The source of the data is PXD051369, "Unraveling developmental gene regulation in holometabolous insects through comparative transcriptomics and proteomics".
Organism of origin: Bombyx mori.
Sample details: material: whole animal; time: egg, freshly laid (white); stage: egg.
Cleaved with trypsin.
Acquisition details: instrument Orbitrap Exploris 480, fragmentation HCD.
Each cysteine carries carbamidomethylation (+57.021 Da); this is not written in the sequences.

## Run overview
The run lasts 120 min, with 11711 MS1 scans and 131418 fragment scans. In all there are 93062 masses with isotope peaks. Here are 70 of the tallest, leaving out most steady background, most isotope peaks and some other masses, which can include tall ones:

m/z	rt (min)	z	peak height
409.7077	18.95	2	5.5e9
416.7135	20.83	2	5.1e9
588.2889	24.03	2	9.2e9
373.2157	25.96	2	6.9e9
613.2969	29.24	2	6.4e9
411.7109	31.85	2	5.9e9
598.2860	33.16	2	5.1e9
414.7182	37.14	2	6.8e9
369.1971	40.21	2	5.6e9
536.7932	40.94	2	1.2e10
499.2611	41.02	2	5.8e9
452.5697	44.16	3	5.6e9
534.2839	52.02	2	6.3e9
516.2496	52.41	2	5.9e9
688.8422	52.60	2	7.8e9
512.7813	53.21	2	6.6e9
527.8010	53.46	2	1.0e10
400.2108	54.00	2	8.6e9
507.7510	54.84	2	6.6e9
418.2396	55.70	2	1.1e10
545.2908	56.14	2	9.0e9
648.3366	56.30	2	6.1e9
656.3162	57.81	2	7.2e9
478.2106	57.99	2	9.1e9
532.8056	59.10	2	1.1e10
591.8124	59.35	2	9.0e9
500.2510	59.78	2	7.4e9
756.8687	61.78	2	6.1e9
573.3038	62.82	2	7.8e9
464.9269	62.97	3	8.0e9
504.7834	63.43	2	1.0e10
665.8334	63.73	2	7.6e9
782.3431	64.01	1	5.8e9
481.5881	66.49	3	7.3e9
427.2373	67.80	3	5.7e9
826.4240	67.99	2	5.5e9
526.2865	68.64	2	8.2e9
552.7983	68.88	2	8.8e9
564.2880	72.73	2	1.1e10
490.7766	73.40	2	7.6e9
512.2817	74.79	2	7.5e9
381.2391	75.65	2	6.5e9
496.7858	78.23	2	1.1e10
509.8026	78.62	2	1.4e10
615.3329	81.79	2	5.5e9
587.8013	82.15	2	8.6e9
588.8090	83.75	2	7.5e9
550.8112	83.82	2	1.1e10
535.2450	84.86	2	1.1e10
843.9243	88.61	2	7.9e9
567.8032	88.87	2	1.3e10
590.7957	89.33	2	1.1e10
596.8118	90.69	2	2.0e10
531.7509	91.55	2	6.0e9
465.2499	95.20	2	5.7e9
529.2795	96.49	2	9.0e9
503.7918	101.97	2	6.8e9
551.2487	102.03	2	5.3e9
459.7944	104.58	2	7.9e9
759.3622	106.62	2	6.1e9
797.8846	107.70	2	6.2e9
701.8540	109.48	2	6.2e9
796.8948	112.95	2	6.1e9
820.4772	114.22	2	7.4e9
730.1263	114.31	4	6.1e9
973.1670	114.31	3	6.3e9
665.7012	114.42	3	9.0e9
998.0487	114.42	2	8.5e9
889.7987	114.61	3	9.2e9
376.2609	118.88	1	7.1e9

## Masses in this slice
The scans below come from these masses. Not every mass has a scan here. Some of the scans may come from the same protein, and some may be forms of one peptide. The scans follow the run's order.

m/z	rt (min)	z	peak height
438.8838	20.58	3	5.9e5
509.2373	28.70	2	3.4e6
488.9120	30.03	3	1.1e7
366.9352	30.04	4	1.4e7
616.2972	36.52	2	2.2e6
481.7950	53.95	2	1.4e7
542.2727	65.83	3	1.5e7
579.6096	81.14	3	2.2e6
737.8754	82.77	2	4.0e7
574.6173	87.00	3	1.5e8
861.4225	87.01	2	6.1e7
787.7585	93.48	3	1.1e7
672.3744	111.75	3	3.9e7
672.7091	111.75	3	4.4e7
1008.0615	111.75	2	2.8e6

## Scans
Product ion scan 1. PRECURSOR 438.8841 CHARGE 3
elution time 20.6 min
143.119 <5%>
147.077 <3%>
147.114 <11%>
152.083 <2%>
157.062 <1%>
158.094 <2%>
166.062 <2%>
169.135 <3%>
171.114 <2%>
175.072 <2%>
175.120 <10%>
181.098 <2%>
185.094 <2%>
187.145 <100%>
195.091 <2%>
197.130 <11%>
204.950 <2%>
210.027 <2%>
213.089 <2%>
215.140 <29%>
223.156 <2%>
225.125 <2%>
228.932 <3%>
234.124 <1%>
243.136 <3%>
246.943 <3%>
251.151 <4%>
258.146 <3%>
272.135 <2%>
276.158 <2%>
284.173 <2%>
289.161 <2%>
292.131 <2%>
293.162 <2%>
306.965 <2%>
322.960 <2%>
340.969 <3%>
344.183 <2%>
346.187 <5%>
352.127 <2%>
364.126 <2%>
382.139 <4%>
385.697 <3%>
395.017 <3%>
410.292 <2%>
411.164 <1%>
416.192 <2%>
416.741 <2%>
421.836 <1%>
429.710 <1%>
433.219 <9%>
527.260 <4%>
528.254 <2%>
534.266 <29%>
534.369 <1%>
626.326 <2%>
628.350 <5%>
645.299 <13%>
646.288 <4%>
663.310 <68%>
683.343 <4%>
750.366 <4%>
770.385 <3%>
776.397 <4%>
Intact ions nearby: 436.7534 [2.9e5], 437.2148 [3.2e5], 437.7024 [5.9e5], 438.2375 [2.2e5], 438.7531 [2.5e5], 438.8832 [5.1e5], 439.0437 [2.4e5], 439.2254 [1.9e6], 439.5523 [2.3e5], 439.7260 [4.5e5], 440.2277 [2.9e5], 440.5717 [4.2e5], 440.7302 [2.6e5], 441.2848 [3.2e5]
What it could be:
1) ELQSSSGVDQHK (prob. 0.99)
From: Enoyl-CoA hydratase domain-containing protein 3, mitochondrial (A0A8R1WL64)
Peak assignments:
143.119 <5%> [?]
147.077 <3%> [?]
147.114 <11%> [y1]
152.083 <2%> [?]
157.062 <1%> [?]
158.094 <2%> [?]
166.062 <2%> [?]
169.135 <3%> [?]
171.114 <2%> [?]
175.072 <2%> [?]
175.120 <10%> [?]
181.098 <2%> [?]
185.094 <2%> [?]
187.145 <100%> [?]
195.091 <2%> [?]
197.130 <11%> [?]
204.950 <2%> [?]
210.027 <2%> [?]
213.089 <2%> [?]
215.140 <29%> [a2]
223.156 <2%> [?]
225.125 <2%> [b2-18]
228.932 <3%> [?]
234.124 <1%> [?]
243.136 <3%> [b2]
246.943 <3%> [?]
251.151 <4%> [?]
258.146 <3%> [?]
272.135 <2%> [?]
276.158 <2%> [?]
284.173 <2%> [y2]
289.161 <2%> [?]
292.131 <2%> [?]
293.162 <2%> [?]
306.965 <2%> [?]
322.960 <2%> [?]
340.969 <3%> [?]
344.183 <2%> [?]
346.187 <5%> [?]
352.127 <2%> [?]
364.126 <2%> [?]
382.139 <4%> [?]
385.697 <3%> [y7(2+)]
395.017 <3%> [?]
410.292 <2%> [?]
411.164 <1%> [?]
416.192 <2%> [?]
416.741 <2%> [?]
421.836 <1%> [?]
429.710 <1%> [?]
433.219 <9%> [?]
527.260 <4%> [y4]
528.254 <2%> [y10-17(2+)]
534.266 <29%> [?]
534.369 <1%> [?]
626.326 <2%> [y5]
628.350 <5%> [?]
645.299 <13%> [?]
646.288 <4%> [?]
663.310 <68%> [?]
683.343 <4%> [y6]
750.366 <4%> [?]
770.385 <3%> [y7]
776.397 <4%> [?]

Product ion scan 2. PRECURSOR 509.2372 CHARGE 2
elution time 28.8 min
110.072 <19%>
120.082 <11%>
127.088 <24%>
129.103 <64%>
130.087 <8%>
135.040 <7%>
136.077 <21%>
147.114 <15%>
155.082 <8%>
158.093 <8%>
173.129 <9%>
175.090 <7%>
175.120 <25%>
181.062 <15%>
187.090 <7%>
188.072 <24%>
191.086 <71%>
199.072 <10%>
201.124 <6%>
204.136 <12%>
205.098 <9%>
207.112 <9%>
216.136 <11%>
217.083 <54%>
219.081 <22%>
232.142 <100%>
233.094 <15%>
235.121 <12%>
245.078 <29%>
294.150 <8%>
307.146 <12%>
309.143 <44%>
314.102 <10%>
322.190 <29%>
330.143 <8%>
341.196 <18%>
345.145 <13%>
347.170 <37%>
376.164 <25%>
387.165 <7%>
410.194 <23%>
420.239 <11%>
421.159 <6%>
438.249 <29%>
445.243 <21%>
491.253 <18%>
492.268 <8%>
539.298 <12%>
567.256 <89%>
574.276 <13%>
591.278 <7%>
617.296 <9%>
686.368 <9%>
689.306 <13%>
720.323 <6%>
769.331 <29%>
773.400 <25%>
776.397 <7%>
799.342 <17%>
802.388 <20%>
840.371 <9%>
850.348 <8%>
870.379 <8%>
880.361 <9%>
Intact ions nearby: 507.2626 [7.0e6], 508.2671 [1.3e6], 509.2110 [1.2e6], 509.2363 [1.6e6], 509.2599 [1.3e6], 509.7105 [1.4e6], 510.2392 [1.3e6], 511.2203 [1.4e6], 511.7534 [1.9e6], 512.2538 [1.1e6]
What it could be:
1) DESFTPHGK (prob. 0.99)
From: Histone acetyltransferase type B catalytic subunit (A0A8R2AKD3)
Peak assignments:
110.072 <19%> [Imm-H]
120.082 <11%> [Imm-F]
127.088 <24%> [?]
129.103 <64%> [y1-18]
130.087 <8%> [y1-17]
135.040 <7%> [?]
136.077 <21%> [?]
147.114 <15%> [y1]
155.082 <8%> [?]
158.093 <8%> [?]
173.129 <9%> [?]
175.090 <7%> [?]
175.120 <25%> [?]
181.062 <15%> [?]
187.090 <7%> [?]
188.072 <24%> [?]
191.086 <71%> [?]
199.072 <10%> [?]
201.124 <6%> [?]
204.136 <12%> [y2]
205.098 <9%> [?]
207.112 <9%> [?]
216.136 <11%> [?]
217.083 <54%> [a2]
219.081 <22%> [?]
232.142 <100%> [?]
233.094 <15%> [?]
235.121 <12%> [?]
245.078 <29%> [b2]
294.150 <8%> [?]
307.146 <12%> [?]
309.143 <44%> [?]
314.102 <10%> [b3-18]
322.190 <29%> [?]
330.143 <8%> [?]
341.196 <18%> [y3]
345.145 <13%> [?]
347.170 <37%> [?]
376.164 <25%> [?]
387.165 <7%> [?]
410.194 <23%> [?]
420.239 <11%> [y4-18]
421.159 <6%> [?]
438.249 <29%> [y4]
445.243 <21%> [?]
491.253 <18%> [?]
492.268 <8%> [?]
539.298 <12%> [y5]
567.256 <89%> [?]
574.276 <13%> [?]
591.278 <7%> [?]
617.296 <9%> [?]
686.368 <9%> [y6]
689.306 <13%> [?]
720.323 <6%> [?]
769.331 <29%> [?]
773.400 <25%> [y7]
776.397 <7%> [?]
799.342 <17%> [?]
802.388 <20%> [?]
840.371 <9%> [?]
850.348 <8%> [?]
870.379 <8%> [?]
880.361 <9%> [?]

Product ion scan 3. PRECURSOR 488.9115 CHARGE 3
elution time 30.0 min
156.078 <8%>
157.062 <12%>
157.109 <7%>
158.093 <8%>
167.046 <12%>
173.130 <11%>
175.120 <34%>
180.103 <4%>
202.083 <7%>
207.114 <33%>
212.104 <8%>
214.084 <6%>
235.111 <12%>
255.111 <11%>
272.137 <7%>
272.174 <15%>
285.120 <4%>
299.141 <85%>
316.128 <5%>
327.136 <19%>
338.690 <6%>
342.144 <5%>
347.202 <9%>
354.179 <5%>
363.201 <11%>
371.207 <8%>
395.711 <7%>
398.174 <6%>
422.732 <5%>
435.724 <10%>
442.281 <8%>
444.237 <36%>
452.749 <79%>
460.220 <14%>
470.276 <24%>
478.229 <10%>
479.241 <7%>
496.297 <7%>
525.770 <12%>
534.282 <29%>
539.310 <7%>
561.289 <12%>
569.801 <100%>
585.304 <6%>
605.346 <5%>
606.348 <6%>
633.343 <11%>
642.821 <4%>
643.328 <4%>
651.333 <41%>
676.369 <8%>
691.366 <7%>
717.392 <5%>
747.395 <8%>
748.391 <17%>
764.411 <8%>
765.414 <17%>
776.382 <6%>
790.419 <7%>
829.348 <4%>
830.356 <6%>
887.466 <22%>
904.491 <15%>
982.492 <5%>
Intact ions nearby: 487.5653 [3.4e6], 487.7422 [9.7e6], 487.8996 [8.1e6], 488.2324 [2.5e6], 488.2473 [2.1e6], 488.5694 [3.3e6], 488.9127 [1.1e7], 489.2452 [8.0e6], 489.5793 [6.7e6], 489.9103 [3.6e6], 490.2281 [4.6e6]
What it could be:
1) YYAYPNHQRPR (prob. 0.99)
From: Histone acetyltransferase type B catalytic subunit (A0A8R2AKD3)
Peak assignments:
156.078 <8%> [?]
157.062 <12%> [?]
157.109 <7%> [y1-18]
158.093 <8%> [y1-17]
167.046 <12%> [?]
173.130 <11%> [?]
175.120 <34%> [y1]
180.103 <4%> [?]
202.083 <7%> [?]
207.114 <33%> [int. YA-28]
212.104 <8%> [int. PN]
214.084 <6%> [?]
235.111 <12%> [int. YA]
255.111 <11%> [?]
272.137 <7%> [?]
272.174 <15%> [y2]
285.120 <4%> [?]
299.141 <85%> [a2]
316.128 <5%> [?]
327.136 <19%> [b2]
338.690 <6%> [y5-17(2+)]
342.144 <5%> [?]
347.202 <9%> [y5(2+)]
354.179 <5%> [?]
363.201 <11%> [?]
371.207 <8%> [?]
395.711 <7%> [y6-17(2+)]
398.174 <6%> [b3]
422.732 <5%> [?]
435.724 <10%> [?]
442.281 <8%> [?]
444.237 <36%> [y7-17(2+)]
452.749 <79%> [y7(2+)]
460.220 <14%> [?]
470.276 <24%> [?]
478.229 <10%> [?]
479.241 <7%> [?]
496.297 <7%> [?]
525.770 <12%> [y8-17(2+)]
534.282 <29%> [y8(2+)]
539.310 <7%> [y4-17]
561.289 <12%> [y9-17(2+)]
569.801 <100%> [y9(2+)]
585.304 <6%> [?]
605.346 <5%> [?]
606.348 <6%> [?]
633.343 <11%> [?]
642.821 <4%> [y10-17(2+)]
643.328 <4%> [y10-17(2+) M+1]
651.333 <41%> [y10(2+)]
676.369 <8%> [y5-17]
691.366 <7%> [?]
717.392 <5%> [?]
747.395 <8%> [?]
748.391 <17%> [?]
764.411 <8%> [?]
765.414 <17%> [?]
776.382 <6%> [?]
790.419 <7%> [y6-17]
829.348 <4%> [?]
830.356 <6%> [?]
887.466 <22%> [y7-17]
904.491 <15%> [y7]
982.492 <5%> [?]

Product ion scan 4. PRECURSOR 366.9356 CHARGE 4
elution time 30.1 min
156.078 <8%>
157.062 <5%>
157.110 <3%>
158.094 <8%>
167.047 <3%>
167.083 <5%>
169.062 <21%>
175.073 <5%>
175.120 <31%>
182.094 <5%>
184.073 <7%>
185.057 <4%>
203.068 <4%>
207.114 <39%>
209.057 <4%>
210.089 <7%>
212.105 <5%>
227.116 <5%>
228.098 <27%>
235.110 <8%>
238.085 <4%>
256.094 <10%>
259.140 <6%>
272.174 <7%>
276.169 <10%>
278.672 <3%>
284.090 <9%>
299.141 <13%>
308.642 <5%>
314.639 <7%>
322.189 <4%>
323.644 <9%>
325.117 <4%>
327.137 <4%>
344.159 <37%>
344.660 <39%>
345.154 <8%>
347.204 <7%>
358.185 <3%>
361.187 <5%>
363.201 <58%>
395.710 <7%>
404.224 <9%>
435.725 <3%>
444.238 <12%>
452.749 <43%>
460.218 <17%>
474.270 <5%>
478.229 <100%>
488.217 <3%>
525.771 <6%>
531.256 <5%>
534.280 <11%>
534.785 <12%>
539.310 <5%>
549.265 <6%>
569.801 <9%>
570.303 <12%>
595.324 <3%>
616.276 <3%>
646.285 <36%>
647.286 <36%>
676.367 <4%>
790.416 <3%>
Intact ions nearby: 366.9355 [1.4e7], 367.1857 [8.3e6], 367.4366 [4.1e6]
Same neutral mass as scan 3, in a different charge state and at about the same time. The peaks in common include scan 3's b2, y1, y2, y5(2+), y7(2+), y8(2+) and y9(2+).
What it could be:
1) YYAYPNHQRPR (prob. 0.99)
From: Histone acetyltransferase type B catalytic subunit (A0A8R2AKD3)
Peak assignments:
156.078 <8%> [?]
157.062 <5%> [?]
157.110 <3%> [y1-18]
158.094 <8%> [y1-17]
167.047 <3%> [?]
167.083 <5%> [?]
169.062 <21%> [?]
175.073 <5%> [?]
175.120 <31%> [y1]
182.094 <5%> [?]
184.073 <7%> [?]
185.057 <4%> [?]
203.068 <4%> [?]
207.114 <39%> [?]
209.057 <4%> [?]
210.089 <7%> [?]
212.105 <5%> [?]
227.116 <5%> [?]
228.098 <27%> [?]
235.110 <8%> [?]
238.085 <4%> [?]
256.094 <10%> [?]
259.140 <6%> [?]
272.174 <7%> [y2]
276.169 <10%> [?]
278.672 <3%> [y4(2+)]
284.090 <9%> [?]
299.141 <13%> [a2]
308.642 <5%> [?]
314.639 <7%> [?]
322.189 <4%> [?]
323.644 <9%> [?]
325.117 <4%> [?]
327.137 <4%> [b2]
344.159 <37%> [?]
344.660 <39%> [?]
345.154 <8%> [?]
347.204 <7%> [y5(2+)]
358.185 <3%> [?]
361.187 <5%> [?]
363.201 <58%> [?]
395.710 <7%> [y6-17(2+)]
404.224 <9%> [y6(2+)]
435.725 <3%> [?]
444.238 <12%> [y7-17(2+)]
452.749 <43%> [y7(2+)]
460.218 <17%> [?]
474.270 <5%> [?]
478.229 <100%> [?]
488.217 <3%> [?]
525.771 <6%> [y8-17(2+)]
531.256 <5%> [?]
534.280 <11%> [y8(2+)]
534.785 <12%> [y8(2+) M+1]
539.310 <5%> [y4-17]
549.265 <6%> [?]
569.801 <9%> [y9(2+)]
570.303 <12%> [y9(2+) M+1]
595.324 <3%> [?]
616.276 <3%> [?]
646.285 <36%> [?]
647.286 <36%> [?]
676.367 <4%> [y5-17]
790.416 <3%> [y6-17]

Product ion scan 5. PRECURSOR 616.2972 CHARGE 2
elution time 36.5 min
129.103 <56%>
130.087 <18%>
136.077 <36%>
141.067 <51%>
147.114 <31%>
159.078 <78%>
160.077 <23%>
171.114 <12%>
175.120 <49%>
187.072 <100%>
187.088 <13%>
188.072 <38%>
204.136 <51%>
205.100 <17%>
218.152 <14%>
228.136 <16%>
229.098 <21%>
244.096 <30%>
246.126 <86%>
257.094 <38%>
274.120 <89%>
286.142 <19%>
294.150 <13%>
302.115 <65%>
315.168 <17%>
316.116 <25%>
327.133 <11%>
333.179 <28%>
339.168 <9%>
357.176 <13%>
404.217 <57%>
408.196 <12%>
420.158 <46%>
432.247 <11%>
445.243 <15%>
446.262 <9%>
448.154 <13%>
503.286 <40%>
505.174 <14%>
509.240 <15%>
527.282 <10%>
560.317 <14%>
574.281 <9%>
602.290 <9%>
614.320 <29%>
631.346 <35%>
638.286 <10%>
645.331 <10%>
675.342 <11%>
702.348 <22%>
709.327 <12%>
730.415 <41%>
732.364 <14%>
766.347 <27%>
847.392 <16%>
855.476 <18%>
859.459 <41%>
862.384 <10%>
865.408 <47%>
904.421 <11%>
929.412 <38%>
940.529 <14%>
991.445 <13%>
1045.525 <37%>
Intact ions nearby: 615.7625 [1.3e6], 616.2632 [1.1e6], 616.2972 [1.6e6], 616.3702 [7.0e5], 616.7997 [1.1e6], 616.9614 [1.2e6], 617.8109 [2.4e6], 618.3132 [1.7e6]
What it could be:
1) GEGEEVQVAEGK (prob. 0.99)
From: Putative cuticle protein (BmorCPR33, C0H6M5)
Peak assignments:
129.103 <56%> [y1-18]
130.087 <18%> [y1-17]
136.077 <36%> [?]
141.067 <51%> [?]
147.114 <31%> [y1]
159.078 <78%> [a2]
160.077 <23%> [?]
171.114 <12%> [?]
175.120 <49%> [?]
187.072 <100%> [b2]
187.088 <13%> [?]
188.072 <38%> [?]
204.136 <51%> [y2]
205.100 <17%> [?]
218.152 <14%> [?]
228.136 <16%> [?]
229.098 <21%> [?]
244.096 <30%> [b3]
246.126 <86%> [?]
257.094 <38%> [?]
274.120 <89%> [?]
286.142 <19%> [?]
294.150 <13%> [?]
302.115 <65%> [?]
315.168 <17%> [y3-18]
316.116 <25%> [int. EGE]
327.133 <11%> [?]
333.179 <28%> [y3]
339.168 <9%> [?]
357.176 <13%> [?]
404.217 <57%> [y4]
408.196 <12%> [?]
420.158 <46%> [?]
432.247 <11%> [?]
445.243 <15%> [?]
446.262 <9%> [?]
448.154 <13%> [?]
503.286 <40%> [y5]
505.174 <14%> [?]
509.240 <15%> [?]
527.282 <10%> [?]
560.317 <14%> [?]
574.281 <9%> [?]
602.290 <9%> [?]
614.320 <29%> [y6-17]
631.346 <35%> [y6]
638.286 <10%> [?]
645.331 <10%> [?]
675.342 <11%> [?]
702.348 <22%> [?]
709.327 <12%> [?]
730.415 <41%> [y7]
732.364 <14%> [?]
766.347 <27%> [?]
847.392 <16%> [?]
855.476 <18%> [?]
859.459 <41%> [y8]
862.384 <10%> [?]
865.408 <47%> [?]
904.421 <11%> [?]
929.412 <38%> [?]
940.529 <14%> [?]
991.445 <13%> [?]
1045.525 <37%> [y10]

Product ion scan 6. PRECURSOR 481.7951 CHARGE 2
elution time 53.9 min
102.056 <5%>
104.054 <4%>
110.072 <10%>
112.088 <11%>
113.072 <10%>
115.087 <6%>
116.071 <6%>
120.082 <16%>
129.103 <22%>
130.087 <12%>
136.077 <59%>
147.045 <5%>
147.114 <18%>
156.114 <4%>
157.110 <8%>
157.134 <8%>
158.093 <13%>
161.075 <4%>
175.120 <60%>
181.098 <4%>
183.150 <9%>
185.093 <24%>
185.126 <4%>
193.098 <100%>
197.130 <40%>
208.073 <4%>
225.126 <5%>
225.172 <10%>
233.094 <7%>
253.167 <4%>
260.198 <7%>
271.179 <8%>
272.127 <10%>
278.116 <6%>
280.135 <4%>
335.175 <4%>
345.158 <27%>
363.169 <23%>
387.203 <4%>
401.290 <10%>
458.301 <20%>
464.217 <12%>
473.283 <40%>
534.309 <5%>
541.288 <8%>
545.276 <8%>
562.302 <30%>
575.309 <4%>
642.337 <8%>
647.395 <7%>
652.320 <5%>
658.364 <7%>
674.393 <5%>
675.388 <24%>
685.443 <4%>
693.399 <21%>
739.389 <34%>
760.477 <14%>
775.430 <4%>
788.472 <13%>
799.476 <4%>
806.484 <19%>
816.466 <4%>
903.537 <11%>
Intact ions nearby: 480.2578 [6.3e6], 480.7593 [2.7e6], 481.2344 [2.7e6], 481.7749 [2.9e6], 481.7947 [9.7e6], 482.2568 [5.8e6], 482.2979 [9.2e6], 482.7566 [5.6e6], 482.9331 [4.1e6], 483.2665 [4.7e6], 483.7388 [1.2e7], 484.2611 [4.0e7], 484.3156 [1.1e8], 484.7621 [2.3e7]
What it could be:
1) RIYEILR (prob. 0.99)
From: Histone acetyltransferase type B catalytic subunit (A0A8R2AKD3)
Peak assignments:
102.056 <5%> [Imm-E]
104.054 <4%> [?]
110.072 <10%> [?]
112.088 <11%> [Imm-R-17]
113.072 <10%> [?]
115.087 <6%> [?]
116.071 <6%> [?]
120.082 <16%> [?]
129.103 <22%> [?]
130.087 <12%> [?]
136.077 <59%> [Imm-Y]
147.045 <5%> [?]
147.114 <18%> [?]
156.114 <4%> [?]
157.110 <8%> [y1-18]
157.134 <8%> [?]
158.093 <13%> [y1-17]
161.075 <4%> [?]
175.120 <60%> [y1]
181.098 <4%> [?]
183.150 <9%> [?]
185.093 <24%> [?]
185.126 <4%> [?]
193.098 <100%> [?]
197.130 <40%> [?]
208.073 <4%> [?]
225.126 <5%> [?]
225.172 <10%> [?]
233.094 <7%> [?]
253.167 <4%> [b2-17]
260.198 <7%> [?]
271.179 <8%> [y2-17]
272.127 <10%> [?]
278.116 <6%> [?]
280.135 <4%> [?]
335.175 <4%> [?]
345.158 <27%> [?]
363.169 <23%> [?]
387.203 <4%> [?]
401.290 <10%> [y3]
458.301 <20%> [?]
464.217 <12%> [?]
473.283 <40%> [precursor-17(2+)]
534.309 <5%> [a4]
541.288 <8%> [?]
545.276 <8%> [b4-17]
562.302 <30%> [b4]
575.309 <4%> [?]
642.337 <8%> [?]
647.395 <7%> [a5]
652.320 <5%> [?]
658.364 <7%> [b5-17]
674.393 <5%> [?]
675.388 <24%> [b5]
685.443 <4%> [?]
693.399 <21%> [y5]
739.389 <34%> [?]
760.477 <14%> [a6]
775.430 <4%> [?]
788.472 <13%> [b6]
799.476 <4%> [?]
806.484 <19%> [y6]
816.466 <4%> [?]
903.537 <11%> [?]

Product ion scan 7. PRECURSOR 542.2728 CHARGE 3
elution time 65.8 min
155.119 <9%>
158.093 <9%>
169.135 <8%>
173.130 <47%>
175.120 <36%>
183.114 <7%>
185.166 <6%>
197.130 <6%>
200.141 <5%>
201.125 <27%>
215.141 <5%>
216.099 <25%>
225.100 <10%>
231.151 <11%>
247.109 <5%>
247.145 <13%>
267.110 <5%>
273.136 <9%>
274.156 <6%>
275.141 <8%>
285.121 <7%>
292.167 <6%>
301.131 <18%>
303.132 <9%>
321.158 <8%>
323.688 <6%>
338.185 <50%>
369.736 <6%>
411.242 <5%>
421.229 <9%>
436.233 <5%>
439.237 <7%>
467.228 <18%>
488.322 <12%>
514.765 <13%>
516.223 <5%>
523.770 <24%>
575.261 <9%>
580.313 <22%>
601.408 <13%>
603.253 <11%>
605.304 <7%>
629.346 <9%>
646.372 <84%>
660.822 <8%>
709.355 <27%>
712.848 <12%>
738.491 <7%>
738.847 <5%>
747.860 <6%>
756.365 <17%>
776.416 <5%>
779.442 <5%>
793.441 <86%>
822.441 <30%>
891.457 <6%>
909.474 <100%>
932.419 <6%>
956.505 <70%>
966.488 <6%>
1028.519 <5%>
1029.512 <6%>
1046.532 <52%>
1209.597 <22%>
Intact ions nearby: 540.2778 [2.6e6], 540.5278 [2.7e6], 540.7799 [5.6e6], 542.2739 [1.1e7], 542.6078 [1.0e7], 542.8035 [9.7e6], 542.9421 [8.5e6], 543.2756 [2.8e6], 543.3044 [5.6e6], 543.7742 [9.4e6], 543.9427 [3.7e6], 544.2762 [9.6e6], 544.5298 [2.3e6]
What it could be:
1) LSSQYHSLEIEYR (prob. 0.99)
From: Histone acetyltransferase type B catalytic subunit (A0A8R2AKD3)
Peak assignments:
155.119 <9%> [?]
158.093 <9%> [y1-17]
169.135 <8%> [?]
173.130 <47%> [a2]
175.120 <36%> [y1]
183.114 <7%> [b2-18]
185.166 <6%> [?]
197.130 <6%> [?]
200.141 <5%> [?]
201.125 <27%> [b2]
215.141 <5%> [?]
216.099 <25%> [int. SQ]
225.100 <10%> [int. HS]
231.151 <11%> [?]
247.109 <5%> [?]
247.145 <13%> [?]
267.110 <5%> [?]
273.136 <9%> [int. YH-28]
274.156 <6%> [?]
275.141 <8%> [?]
285.121 <7%> [int. SSQ-18]
292.167 <6%> [?]
301.131 <18%> [int. YH]
303.132 <9%> [int. SSQ]
321.158 <8%> [y2-17]
323.688 <6%> [?]
338.185 <50%> [y2]
369.736 <6%> [?]
411.242 <5%> [?]
421.229 <9%> [?]
436.233 <5%> [?]
439.237 <7%> [?]
467.228 <18%> [y3]
488.322 <12%> [?]
514.765 <13%> [y8-18(2+)]
516.223 <5%> [int. SQYH]
523.770 <24%> [y8(2+)]
575.261 <9%> [?]
580.313 <22%> [y4]
601.408 <13%> [?]
603.253 <11%> [?]
605.304 <7%> [y9(2+)]
629.346 <9%> [?]
646.372 <84%> [?]
660.822 <8%> [y10-17(2+)]
709.355 <27%> [y5]
712.848 <12%> [y11(2+)]
738.491 <7%> [?]
738.847 <5%> [?]
747.860 <6%> [?]
756.365 <17%> [y12(2+)]
776.416 <5%> [?]
779.442 <5%> [?]
793.441 <86%> [?]
822.441 <30%> [y6]
891.457 <6%> [y7-18]
909.474 <100%> [y7]
932.419 <6%> [?]
956.505 <70%> [?]
966.488 <6%> [?]
1028.519 <5%> [y8-18]
1029.512 <6%> [y8-17]
1046.532 <52%> [y8]
1209.597 <22%> [y9]
Likely co-fragmented peptide: KYFPLNFR, charge 2, m/z 542.80; its peaks: 292.167 = b2; 436.233 = y3; 439.237 = b3; 646.372 = y5; 793.441 = y6; 956.505 = y7

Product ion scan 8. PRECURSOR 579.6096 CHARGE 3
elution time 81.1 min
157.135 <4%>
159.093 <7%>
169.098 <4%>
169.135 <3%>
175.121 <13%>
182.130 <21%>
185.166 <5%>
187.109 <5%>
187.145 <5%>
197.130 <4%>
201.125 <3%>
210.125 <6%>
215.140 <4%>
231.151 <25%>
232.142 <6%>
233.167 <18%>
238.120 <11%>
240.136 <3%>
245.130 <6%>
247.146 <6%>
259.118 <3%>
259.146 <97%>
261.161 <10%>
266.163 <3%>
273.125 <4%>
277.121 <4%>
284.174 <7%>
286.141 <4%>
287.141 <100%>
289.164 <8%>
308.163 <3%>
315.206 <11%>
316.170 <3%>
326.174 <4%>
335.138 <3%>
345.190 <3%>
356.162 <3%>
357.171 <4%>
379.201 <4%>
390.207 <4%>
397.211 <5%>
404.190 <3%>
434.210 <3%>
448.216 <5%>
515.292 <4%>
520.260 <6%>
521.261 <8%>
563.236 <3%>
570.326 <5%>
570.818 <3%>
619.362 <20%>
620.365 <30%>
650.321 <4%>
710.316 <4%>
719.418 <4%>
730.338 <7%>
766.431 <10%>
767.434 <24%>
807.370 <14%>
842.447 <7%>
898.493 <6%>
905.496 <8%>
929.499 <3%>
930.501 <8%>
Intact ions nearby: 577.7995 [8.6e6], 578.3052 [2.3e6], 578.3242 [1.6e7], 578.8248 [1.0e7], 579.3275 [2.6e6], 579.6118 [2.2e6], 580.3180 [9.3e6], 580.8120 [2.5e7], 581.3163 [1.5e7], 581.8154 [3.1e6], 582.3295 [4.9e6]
What it could be:
1) M(ox)LHAFNVTPFDGESR (prob. 0.90)
From: Histone acetyltransferase type B catalytic subunit (A0A8R2AKD3)
Peak assignments:
157.135 <4%> [?]
159.093 <7%> [?]
169.098 <4%> [?]
169.135 <3%> [?]
175.121 <13%> [y1]
182.130 <21%> [?]
185.166 <5%> [?]
187.109 <5%> [?]
187.145 <5%> [?]
197.130 <4%> [b2-64]
201.125 <3%> [?]
210.125 <6%> [?]
215.140 <4%> [?]
231.151 <25%> [?]
232.142 <6%> [?]
233.167 <18%> [?]
238.120 <11%> [?]
240.136 <3%> [?]
245.130 <6%> [y2-17]
247.146 <6%> [?]
259.118 <3%> [?]
259.146 <97%> [?]
261.161 <10%> [?]
266.163 <3%> [?]
273.125 <4%> [y5-18(2+)]
277.121 <4%> [?]
284.174 <7%> [?]
286.141 <4%> [?]
287.141 <100%> [?]
289.164 <8%> [?]
308.163 <3%> [?]
315.206 <11%> [?]
316.170 <3%> [?]
326.174 <4%> [?]
335.138 <3%> [?]
345.190 <3%> [?]
356.162 <3%> [?]
357.171 <4%> [?]
379.201 <4%> [?]
390.207 <4%> [?]
397.211 <5%> [?]
404.190 <3%> [y7(2+)]
434.210 <3%> [?]
448.216 <5%> [y4]
515.292 <4%> [?]
520.260 <6%> [?]
521.261 <8%> [?]
563.236 <3%> [?]
570.326 <5%> [?]
570.818 <3%> [?]
619.362 <20%> [?]
620.365 <30%> [?]
650.321 <4%> [?]
710.316 <4%> [y6]
719.418 <4%> [?]
730.338 <7%> [b6]
766.431 <10%> [?]
767.434 <24%> [?]
807.370 <14%> [y7]
842.447 <7%> [?]
898.493 <6%> [?]
905.496 <8%> [?]
929.499 <3%> [?]
930.501 <8%> [?]

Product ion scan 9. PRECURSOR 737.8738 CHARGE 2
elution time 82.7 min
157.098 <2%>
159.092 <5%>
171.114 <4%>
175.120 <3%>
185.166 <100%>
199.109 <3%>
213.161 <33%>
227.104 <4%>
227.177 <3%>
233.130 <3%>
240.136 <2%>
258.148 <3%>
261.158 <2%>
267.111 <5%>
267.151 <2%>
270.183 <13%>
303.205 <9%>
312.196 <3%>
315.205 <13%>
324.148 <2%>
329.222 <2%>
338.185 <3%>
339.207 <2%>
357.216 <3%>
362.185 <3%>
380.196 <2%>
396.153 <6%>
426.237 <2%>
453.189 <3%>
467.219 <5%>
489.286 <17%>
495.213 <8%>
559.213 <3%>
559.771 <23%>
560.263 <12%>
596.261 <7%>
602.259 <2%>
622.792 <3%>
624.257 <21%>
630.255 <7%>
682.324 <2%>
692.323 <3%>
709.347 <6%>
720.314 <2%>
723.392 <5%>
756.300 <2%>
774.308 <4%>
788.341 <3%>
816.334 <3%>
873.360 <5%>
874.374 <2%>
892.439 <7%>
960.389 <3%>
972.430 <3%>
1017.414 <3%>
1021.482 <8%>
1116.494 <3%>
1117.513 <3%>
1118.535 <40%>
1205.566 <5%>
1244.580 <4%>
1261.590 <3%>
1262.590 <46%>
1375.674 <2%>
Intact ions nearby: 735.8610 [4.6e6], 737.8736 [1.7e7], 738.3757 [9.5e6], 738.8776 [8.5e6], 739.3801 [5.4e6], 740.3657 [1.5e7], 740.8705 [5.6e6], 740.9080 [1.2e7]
What it could be: unknown

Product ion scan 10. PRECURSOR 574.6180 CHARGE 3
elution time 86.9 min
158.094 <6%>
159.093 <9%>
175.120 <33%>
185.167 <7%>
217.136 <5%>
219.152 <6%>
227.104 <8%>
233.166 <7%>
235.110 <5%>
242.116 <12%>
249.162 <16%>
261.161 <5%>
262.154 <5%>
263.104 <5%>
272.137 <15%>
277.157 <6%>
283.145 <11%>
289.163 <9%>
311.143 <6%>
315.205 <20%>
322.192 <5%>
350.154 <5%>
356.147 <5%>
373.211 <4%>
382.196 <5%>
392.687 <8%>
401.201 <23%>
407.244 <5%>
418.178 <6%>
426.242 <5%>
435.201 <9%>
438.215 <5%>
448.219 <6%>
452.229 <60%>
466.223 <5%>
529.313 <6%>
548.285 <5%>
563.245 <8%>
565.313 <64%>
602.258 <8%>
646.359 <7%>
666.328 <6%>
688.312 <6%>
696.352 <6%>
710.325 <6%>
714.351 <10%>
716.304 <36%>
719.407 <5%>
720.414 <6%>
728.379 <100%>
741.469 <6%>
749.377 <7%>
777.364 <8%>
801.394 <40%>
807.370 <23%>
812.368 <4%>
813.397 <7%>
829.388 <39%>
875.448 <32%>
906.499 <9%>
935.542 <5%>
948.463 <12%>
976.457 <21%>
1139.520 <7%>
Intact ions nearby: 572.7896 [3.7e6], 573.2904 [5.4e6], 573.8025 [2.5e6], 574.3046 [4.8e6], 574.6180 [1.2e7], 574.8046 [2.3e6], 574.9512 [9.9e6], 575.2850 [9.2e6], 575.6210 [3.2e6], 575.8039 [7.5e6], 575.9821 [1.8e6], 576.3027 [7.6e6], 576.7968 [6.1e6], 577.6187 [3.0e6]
What it could be:
1) MLHAFNVTPFDGESR picked at isotope +1 (prob. 0.80)
From: Histone acetyltransferase type B catalytic subunit (A0A8R2AKD3), if the peptide is right
Peak assignments:
158.094 <6%> [y1-17]
159.093 <9%> [?]
175.120 <33%> [y1]
185.167 <7%> [?]
217.136 <5%> [a2]
219.152 <6%> [?]
227.104 <8%> [?]
233.166 <7%> [?]
235.110 <5%> [?]
242.116 <12%> [?]
249.162 <16%> [?]
261.161 <5%> [?]
262.154 <5%> [y2]
263.104 <5%> [?]
272.137 <15%> [?]
277.157 <6%> [?]
283.145 <11%> [?]
289.163 <9%> [?]
311.143 <6%> [?]
315.205 <20%> [?]
322.192 <5%> [?]
350.154 <5%> [?]
356.147 <5%> [?]
373.211 <4%> [?]
382.196 <5%> [b3]
392.687 <8%> [?]
401.201 <23%> [?]
407.244 <5%> [?]
418.178 <6%> [?]
426.242 <5%> [?]
435.201 <9%> [?]
438.215 <5%> [?]
448.219 <6%> [y4]
452.229 <60%> [?]
466.223 <5%> [?]
529.313 <6%> [?]
548.285 <5%> [?]
563.245 <8%> [y5]
565.313 <64%> [?]
602.258 <8%> [?]
646.359 <7%> [?]
666.328 <6%> [?]
688.312 <6%> [?]
696.352 <6%> [?]
710.325 <6%> [?]
714.351 <10%> [b6]
716.304 <36%> [?]
719.407 <5%> [?]
720.414 <6%> [?]
728.379 <100%> [?]
741.469 <6%> [?]
749.377 <7%> [?]
777.364 <8%> [?]
801.394 <40%> [?]
807.370 <23%> [y7]
812.368 <4%> [?]
813.397 <7%> [?]
829.388 <39%> [?]
875.448 <32%> [?]
906.499 <9%> [?]
935.542 <5%> [?]
948.463 <12%> [?]
976.457 <21%> [?]
1139.520 <7%> [?]

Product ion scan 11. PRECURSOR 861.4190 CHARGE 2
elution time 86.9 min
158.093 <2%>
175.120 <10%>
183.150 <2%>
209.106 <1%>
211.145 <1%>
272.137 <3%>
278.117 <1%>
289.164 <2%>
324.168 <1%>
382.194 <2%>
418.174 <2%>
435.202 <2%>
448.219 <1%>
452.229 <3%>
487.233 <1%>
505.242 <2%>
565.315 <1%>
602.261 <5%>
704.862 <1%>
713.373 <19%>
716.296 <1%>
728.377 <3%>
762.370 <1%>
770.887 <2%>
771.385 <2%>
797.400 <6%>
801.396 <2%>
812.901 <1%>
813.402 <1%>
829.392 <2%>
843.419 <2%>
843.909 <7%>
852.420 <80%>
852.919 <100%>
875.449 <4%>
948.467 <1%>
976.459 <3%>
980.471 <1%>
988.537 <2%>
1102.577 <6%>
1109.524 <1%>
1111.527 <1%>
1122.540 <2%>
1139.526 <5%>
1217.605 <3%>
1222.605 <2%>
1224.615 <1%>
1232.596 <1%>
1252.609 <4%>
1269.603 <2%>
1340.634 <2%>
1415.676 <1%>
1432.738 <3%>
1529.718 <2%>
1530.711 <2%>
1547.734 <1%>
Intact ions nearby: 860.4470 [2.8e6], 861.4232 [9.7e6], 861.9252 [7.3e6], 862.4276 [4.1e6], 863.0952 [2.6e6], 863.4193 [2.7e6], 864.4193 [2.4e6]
What it could be:
1) MLHAFNVTPFDGESR picked at isotope +1 (prob. 0.30)
From: Histone acetyltransferase type B catalytic subunit (A0A8R2AKD3), if the peptide is right
Peak assignments:
158.093 <2%> [y1-17]
175.120 <10%> [y1]
183.150 <2%> [?]
209.106 <1%> [?]
211.145 <1%> [?]
272.137 <3%> [?]
278.117 <1%> [?]
289.164 <2%> [?]
324.168 <1%> [?]
382.194 <2%> [b3]
418.174 <2%> [?]
435.202 <2%> [?]
448.219 <1%> [y4]
452.229 <3%> [?]
487.233 <1%> [?]
505.242 <2%> [?]
565.315 <1%> [?]
602.261 <5%> [?]
704.862 <1%> [?]
713.373 <19%> [?]
716.296 <1%> [?]
728.377 <3%> [?]
762.370 <1%> [?]
770.887 <2%> [?]
771.385 <2%> [?]
797.400 <6%> [?]
801.396 <2%> [?]
812.901 <1%> [?]
813.402 <1%> [b7]
829.392 <2%> [?]
843.419 <2%> [?]
843.909 <7%> [?]
852.420 <80%> [?]
852.919 <100%> [?]
875.449 <4%> [?]
948.467 <1%> [?]
976.459 <3%> [?]
980.471 <1%> [?]
988.537 <2%> [?]
1102.577 <6%> [?]
1109.524 <1%> [?]
1111.527 <1%> [?]
1122.540 <2%> [?]
1139.526 <5%> [?]
1217.605 <3%> [?]
1222.605 <2%> [?]
1224.615 <1%> [?]
1232.596 <1%> [?]
1252.609 <4%> [?]
1269.603 <2%> [?]
1340.634 <2%> [?]
1415.676 <1%> [?]
1432.738 <3%> [?]
1529.718 <2%> [?]
1530.711 <2%> [?]
1547.734 <1%> [?]

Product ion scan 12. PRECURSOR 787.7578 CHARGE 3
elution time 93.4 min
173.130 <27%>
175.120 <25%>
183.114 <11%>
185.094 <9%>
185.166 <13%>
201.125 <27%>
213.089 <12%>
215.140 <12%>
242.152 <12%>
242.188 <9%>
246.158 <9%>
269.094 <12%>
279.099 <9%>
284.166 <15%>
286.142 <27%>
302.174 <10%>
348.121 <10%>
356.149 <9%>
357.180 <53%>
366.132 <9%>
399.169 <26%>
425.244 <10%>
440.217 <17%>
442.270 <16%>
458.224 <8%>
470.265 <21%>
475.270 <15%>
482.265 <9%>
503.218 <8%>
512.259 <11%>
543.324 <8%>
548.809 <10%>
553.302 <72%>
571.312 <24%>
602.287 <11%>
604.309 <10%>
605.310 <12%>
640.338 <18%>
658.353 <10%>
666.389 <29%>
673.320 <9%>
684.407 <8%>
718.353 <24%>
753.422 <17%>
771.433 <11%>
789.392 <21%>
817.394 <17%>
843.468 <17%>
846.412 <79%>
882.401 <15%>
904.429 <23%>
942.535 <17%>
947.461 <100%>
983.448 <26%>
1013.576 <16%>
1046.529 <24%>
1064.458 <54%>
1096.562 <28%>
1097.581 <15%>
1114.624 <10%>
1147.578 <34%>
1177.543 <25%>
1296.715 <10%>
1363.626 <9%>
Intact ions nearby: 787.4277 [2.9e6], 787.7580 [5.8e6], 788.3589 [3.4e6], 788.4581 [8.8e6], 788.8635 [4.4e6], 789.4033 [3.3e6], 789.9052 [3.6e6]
What it could be:
1) VLKPEEFVATVTVTGANETQAR picked at isotope +1 (prob. 0.99)
From: Histone acetyltransferase type B catalytic subunit (A0A8R2AKD3)
Peak assignments:
173.130 <27%> [?]
175.120 <25%> [y1]
183.114 <11%> [?]
185.094 <9%> [?]
185.166 <13%> [a2]
201.125 <27%> [?]
213.089 <12%> [?]
215.140 <12%> [?]
242.152 <12%> [?]
242.188 <9%> [?]
246.158 <9%> [y2]
269.094 <12%> [?]
279.099 <9%> [?]
284.166 <15%> [?]
286.142 <27%> [?]
302.174 <10%> [int. TVT]
348.121 <10%> [?]
356.149 <9%> [int. PEE]
357.180 <53%> [?]
366.132 <9%> [?]
399.169 <26%> [?]
425.244 <10%> [?]
440.217 <17%> [?]
442.270 <16%> [?]
458.224 <8%> [?]
470.265 <21%> [?]
475.270 <15%> [y4]
482.265 <9%> [?]
503.218 <8%> [int. PEEF]
512.259 <11%> [?]
543.324 <8%> [?]
548.809 <10%> [b10-18(2+)]
553.302 <72%> [?]
571.312 <24%> [?]
602.287 <11%> [int. PEEFV]
604.309 <10%> [y5]
605.310 <12%> [y5 M+1]
640.338 <18%> [?]
658.353 <10%> [?]
666.389 <29%> [?]
673.320 <9%> [int. PEEFVA]
684.407 <8%> [?]
718.353 <24%> [y6]
753.422 <17%> [?]
771.433 <11%> [?]
789.392 <21%> [y7]
817.394 <17%> [?]
843.468 <17%> [b7]
846.412 <79%> [y8]
882.401 <15%> [?]
904.429 <23%> [?]
942.535 <17%> [b8]
947.461 <100%> [y9]
983.448 <26%> [?]
1013.576 <16%> [b9]
1046.529 <24%> [y10]
1064.458 <54%> [?]
1096.562 <28%> [?]
1097.581 <15%> [?]
1114.624 <10%> [b10]
1147.578 <34%> [y11]
1177.543 <25%> [?]
1296.715 <10%> [?]
1363.626 <9%> [?]

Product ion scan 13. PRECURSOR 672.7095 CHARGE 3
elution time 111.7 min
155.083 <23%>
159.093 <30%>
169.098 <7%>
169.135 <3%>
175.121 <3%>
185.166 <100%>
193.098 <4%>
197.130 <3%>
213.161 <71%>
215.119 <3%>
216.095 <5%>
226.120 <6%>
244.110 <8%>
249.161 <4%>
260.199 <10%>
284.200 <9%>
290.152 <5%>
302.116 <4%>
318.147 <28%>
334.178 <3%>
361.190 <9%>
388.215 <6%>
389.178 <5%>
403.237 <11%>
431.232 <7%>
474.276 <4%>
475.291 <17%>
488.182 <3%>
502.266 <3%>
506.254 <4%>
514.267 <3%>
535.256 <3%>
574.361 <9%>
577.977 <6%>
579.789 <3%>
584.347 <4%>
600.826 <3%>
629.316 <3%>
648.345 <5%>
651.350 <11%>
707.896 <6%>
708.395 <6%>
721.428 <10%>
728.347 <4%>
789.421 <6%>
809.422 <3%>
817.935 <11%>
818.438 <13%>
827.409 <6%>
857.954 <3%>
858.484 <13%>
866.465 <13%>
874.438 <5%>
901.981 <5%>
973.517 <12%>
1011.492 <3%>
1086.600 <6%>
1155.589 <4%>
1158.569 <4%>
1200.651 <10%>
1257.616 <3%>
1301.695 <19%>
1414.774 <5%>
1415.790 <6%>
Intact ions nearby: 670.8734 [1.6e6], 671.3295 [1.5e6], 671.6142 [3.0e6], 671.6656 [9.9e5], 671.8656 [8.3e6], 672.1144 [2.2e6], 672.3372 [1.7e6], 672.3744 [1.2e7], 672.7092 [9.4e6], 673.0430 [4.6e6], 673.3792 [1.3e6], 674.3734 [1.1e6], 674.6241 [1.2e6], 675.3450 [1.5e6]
What it could be:
1) VIAPGYITNLDHFVSQLK picked at isotope +1 (prob. 0.99)
From: Histone acetyltransferase type B catalytic subunit (A0A8R2AKD3)
Peak assignments:
155.083 <23%> [int. PG]
159.093 <30%> [?]
169.098 <7%> [int. AP]
169.135 <3%> [?]
175.121 <3%> [?]
185.166 <100%> [a2]
193.098 <4%> [?]
197.130 <3%> [?]
213.161 <71%> [b2]
215.119 <3%> [?]
216.095 <5%> [?]
226.120 <6%> [int. APG]
244.110 <8%> [?]
249.161 <4%> [?]
260.199 <10%> [y2]
284.200 <9%> [b3]
290.152 <5%> [?]
302.116 <4%> [?]
318.147 <28%> [int. PGY]
334.178 <3%> [int. GYI]
361.190 <9%> [?]
388.215 <6%> [?]
389.178 <5%> [?]
403.237 <11%> [?]
431.232 <7%> [int. PGYI]
474.276 <4%> [?]
475.291 <17%> [y4]
488.182 <3%> [?]
502.266 <3%> [?]
506.254 <4%> [?]
514.267 <3%> [?]
535.256 <3%> [?]
574.361 <9%> [y5]
577.977 <6%> [y15(3+)]
579.789 <3%> [?]
584.347 <4%> [?]
600.826 <3%> [y10(2+)]
629.316 <3%> [?]
648.345 <5%> [?]
651.350 <11%> [y11(2+)]
707.896 <6%> [y12(2+)]
708.395 <6%> [y12(2+) M+1]
721.428 <10%> [y6]
728.347 <4%> [?]
789.421 <6%> [y13(2+)]
809.422 <3%> [y14-17(2+)]
817.935 <11%> [y14(2+)]
818.438 <13%> [y14(2+) M+1]
827.409 <6%> [?]
857.954 <3%> [y15-17(2+)]
858.484 <13%> [y7]
866.465 <13%> [y15(2+)]
874.438 <5%> [?]
901.981 <5%> [y16(2+)]
973.517 <12%> [y8]
1011.492 <3%> [?]
1086.600 <6%> [y9]
1155.589 <4%> [?]
1158.569 <4%> [?]
1200.651 <10%> [y10]
1257.616 <3%> [?]
1301.695 <19%> [y11]
1414.774 <5%> [y12]
1415.790 <6%> [?]

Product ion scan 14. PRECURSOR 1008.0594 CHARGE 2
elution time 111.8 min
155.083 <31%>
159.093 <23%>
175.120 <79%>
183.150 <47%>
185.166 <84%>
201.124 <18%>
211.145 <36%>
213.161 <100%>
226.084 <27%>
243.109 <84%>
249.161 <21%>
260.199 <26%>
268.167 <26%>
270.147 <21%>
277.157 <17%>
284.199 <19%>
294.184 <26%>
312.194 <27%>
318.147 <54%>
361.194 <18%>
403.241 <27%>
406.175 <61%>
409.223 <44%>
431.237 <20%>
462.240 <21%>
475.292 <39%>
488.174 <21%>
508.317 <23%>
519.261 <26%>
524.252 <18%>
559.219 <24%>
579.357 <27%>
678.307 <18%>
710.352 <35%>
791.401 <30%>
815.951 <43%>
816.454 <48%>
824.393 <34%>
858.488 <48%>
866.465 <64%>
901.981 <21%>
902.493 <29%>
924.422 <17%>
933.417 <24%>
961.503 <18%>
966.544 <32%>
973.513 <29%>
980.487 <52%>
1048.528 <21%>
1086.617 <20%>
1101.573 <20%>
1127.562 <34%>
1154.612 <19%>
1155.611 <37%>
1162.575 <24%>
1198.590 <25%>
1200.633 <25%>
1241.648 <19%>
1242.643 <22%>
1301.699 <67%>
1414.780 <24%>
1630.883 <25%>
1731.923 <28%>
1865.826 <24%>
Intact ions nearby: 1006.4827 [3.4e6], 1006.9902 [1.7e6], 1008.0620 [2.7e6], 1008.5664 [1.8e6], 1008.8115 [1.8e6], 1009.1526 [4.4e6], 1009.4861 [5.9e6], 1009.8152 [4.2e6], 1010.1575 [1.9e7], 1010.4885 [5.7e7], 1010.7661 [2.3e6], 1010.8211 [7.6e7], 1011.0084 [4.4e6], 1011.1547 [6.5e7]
What it could be:
1) VIAPGYITNLDHFVSQLK (prob. 0.99)
From: Histone acetyltransferase type B catalytic subunit (A0A8R2AKD3)
Peak assignments:
155.083 <31%> [?]
159.093 <23%> [?]
175.120 <79%> [?]
183.150 <47%> [?]
185.166 <84%> [a2]
201.124 <18%> [?]
211.145 <36%> [?]
213.161 <100%> [b2]
226.084 <27%> [?]
243.109 <84%> [?]
249.161 <21%> [?]
260.199 <26%> [y2]
268.167 <26%> [?]
270.147 <21%> [?]
277.157 <17%> [?]
284.199 <19%> [b3]
294.184 <26%> [?]
312.194 <27%> [?]
318.147 <54%> [int. PGY]
361.194 <18%> [?]
403.241 <27%> [?]
406.175 <61%> [?]
409.223 <44%> [?]
431.237 <20%> [?]
462.240 <21%> [int. FVSQ]
475.292 <39%> [y4]
488.174 <21%> [?]
508.317 <23%> [?]
519.261 <26%> [?]
524.252 <18%> [?]
559.219 <24%> [?]
579.357 <27%> [?]
678.307 <18%> [?]
710.352 <35%> [?]
791.401 <30%> [?]
815.951 <43%> [?]
816.454 <48%> [?]
824.393 <34%> [?]
858.488 <48%> [y7]
866.465 <64%> [y15(2+)]
901.981 <21%> [y16(2+)]
902.493 <29%> [?]
924.422 <17%> [?]
933.417 <24%> [?]
961.503 <18%> [?]
966.544 <32%> [?]
973.513 <29%> [y8]
980.487 <52%> [?]
1048.528 <21%> [?]
1086.617 <20%> [?]
1101.573 <20%> [?]
1127.562 <34%> [?]
1154.612 <19%> [?]
1155.611 <37%> [?]
1162.575 <24%> [?]
1198.590 <25%> [?]
1200.633 <25%> [y10]
1241.648 <19%> [?]
1242.643 <22%> [?]
1301.699 <67%> [y11]
1414.780 <24%> [y12]
1630.883 <25%> [?]
1731.923 <28%> [y15]
1865.826 <24%> [?]

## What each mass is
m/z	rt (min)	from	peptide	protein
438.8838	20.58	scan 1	ELQSSSGVDQHK	Enoyl-CoA hydratase domain-containing protein 3, mitochondrial (A0A8R1WL64)
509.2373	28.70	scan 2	DESFTPHGK	Histone acetyltransferase type B catalytic subunit (A0A8R2AKD3)
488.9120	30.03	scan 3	YYAYPNHQRPR	Histone acetyltransferase type B catalytic subunit (A0A8R2AKD3)
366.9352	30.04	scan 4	YYAYPNHQRPR	Histone acetyltransferase type B catalytic subunit (A0A8R2AKD3)
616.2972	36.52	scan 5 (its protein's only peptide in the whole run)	GEGEEVQVAEGK	BmorCPR33 (rests on one peptide)
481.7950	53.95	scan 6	RIYEILR	Histone acetyltransferase type B catalytic subunit (A0A8R2AKD3)
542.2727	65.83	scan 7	LSSQYHSLEIEYR	Histone acetyltransferase type B catalytic subunit (A0A8R2AKD3)
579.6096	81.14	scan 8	M(ox)LHAFNVTPFDGESR	Histone acetyltransferase type B catalytic subunit (A0A8R2AKD3)
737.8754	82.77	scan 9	not assigned	-
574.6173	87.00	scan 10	MLHAFNVTPFDGESR picked at isotope +1 (uncertain)	Histone acetyltransferase type B catalytic subunit (A0A8R2AKD3), if the peptide is right
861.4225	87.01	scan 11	MLHAFNVTPFDGESR picked at isotope +1 (only a guess)	Histone acetyltransferase type B catalytic subunit (A0A8R2AKD3), if the peptide is right
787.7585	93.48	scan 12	VLKPEEFVATVTVTGANETQAR picked at isotope +1	Histone acetyltransferase type B catalytic subunit (A0A8R2AKD3)
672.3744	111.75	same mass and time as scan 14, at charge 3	VIAPGYITNLDHFVSQLK	Histone acetyltransferase type B catalytic subunit (A0A8R2AKD3)
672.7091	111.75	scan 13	VIAPGYITNLDHFVSQLK picked at isotope +1	Histone acetyltransferase type B catalytic subunit (A0A8R2AKD3)
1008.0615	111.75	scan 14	VIAPGYITNLDHFVSQLK	Histone acetyltransferase type B catalytic subunit (A0A8R2AKD3)

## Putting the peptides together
- Scans 2, 3, 4, 6, 7, 8, 12, 13 and 14: 7 peptides of Histone acetyltransferase type B catalytic subunit (A0A8R2AKD3). These scans cover residues 98-115, 117-140, 211-221, 314-320 and 360-394 of its 403 residues. Scans 10 and 11 may belong here too.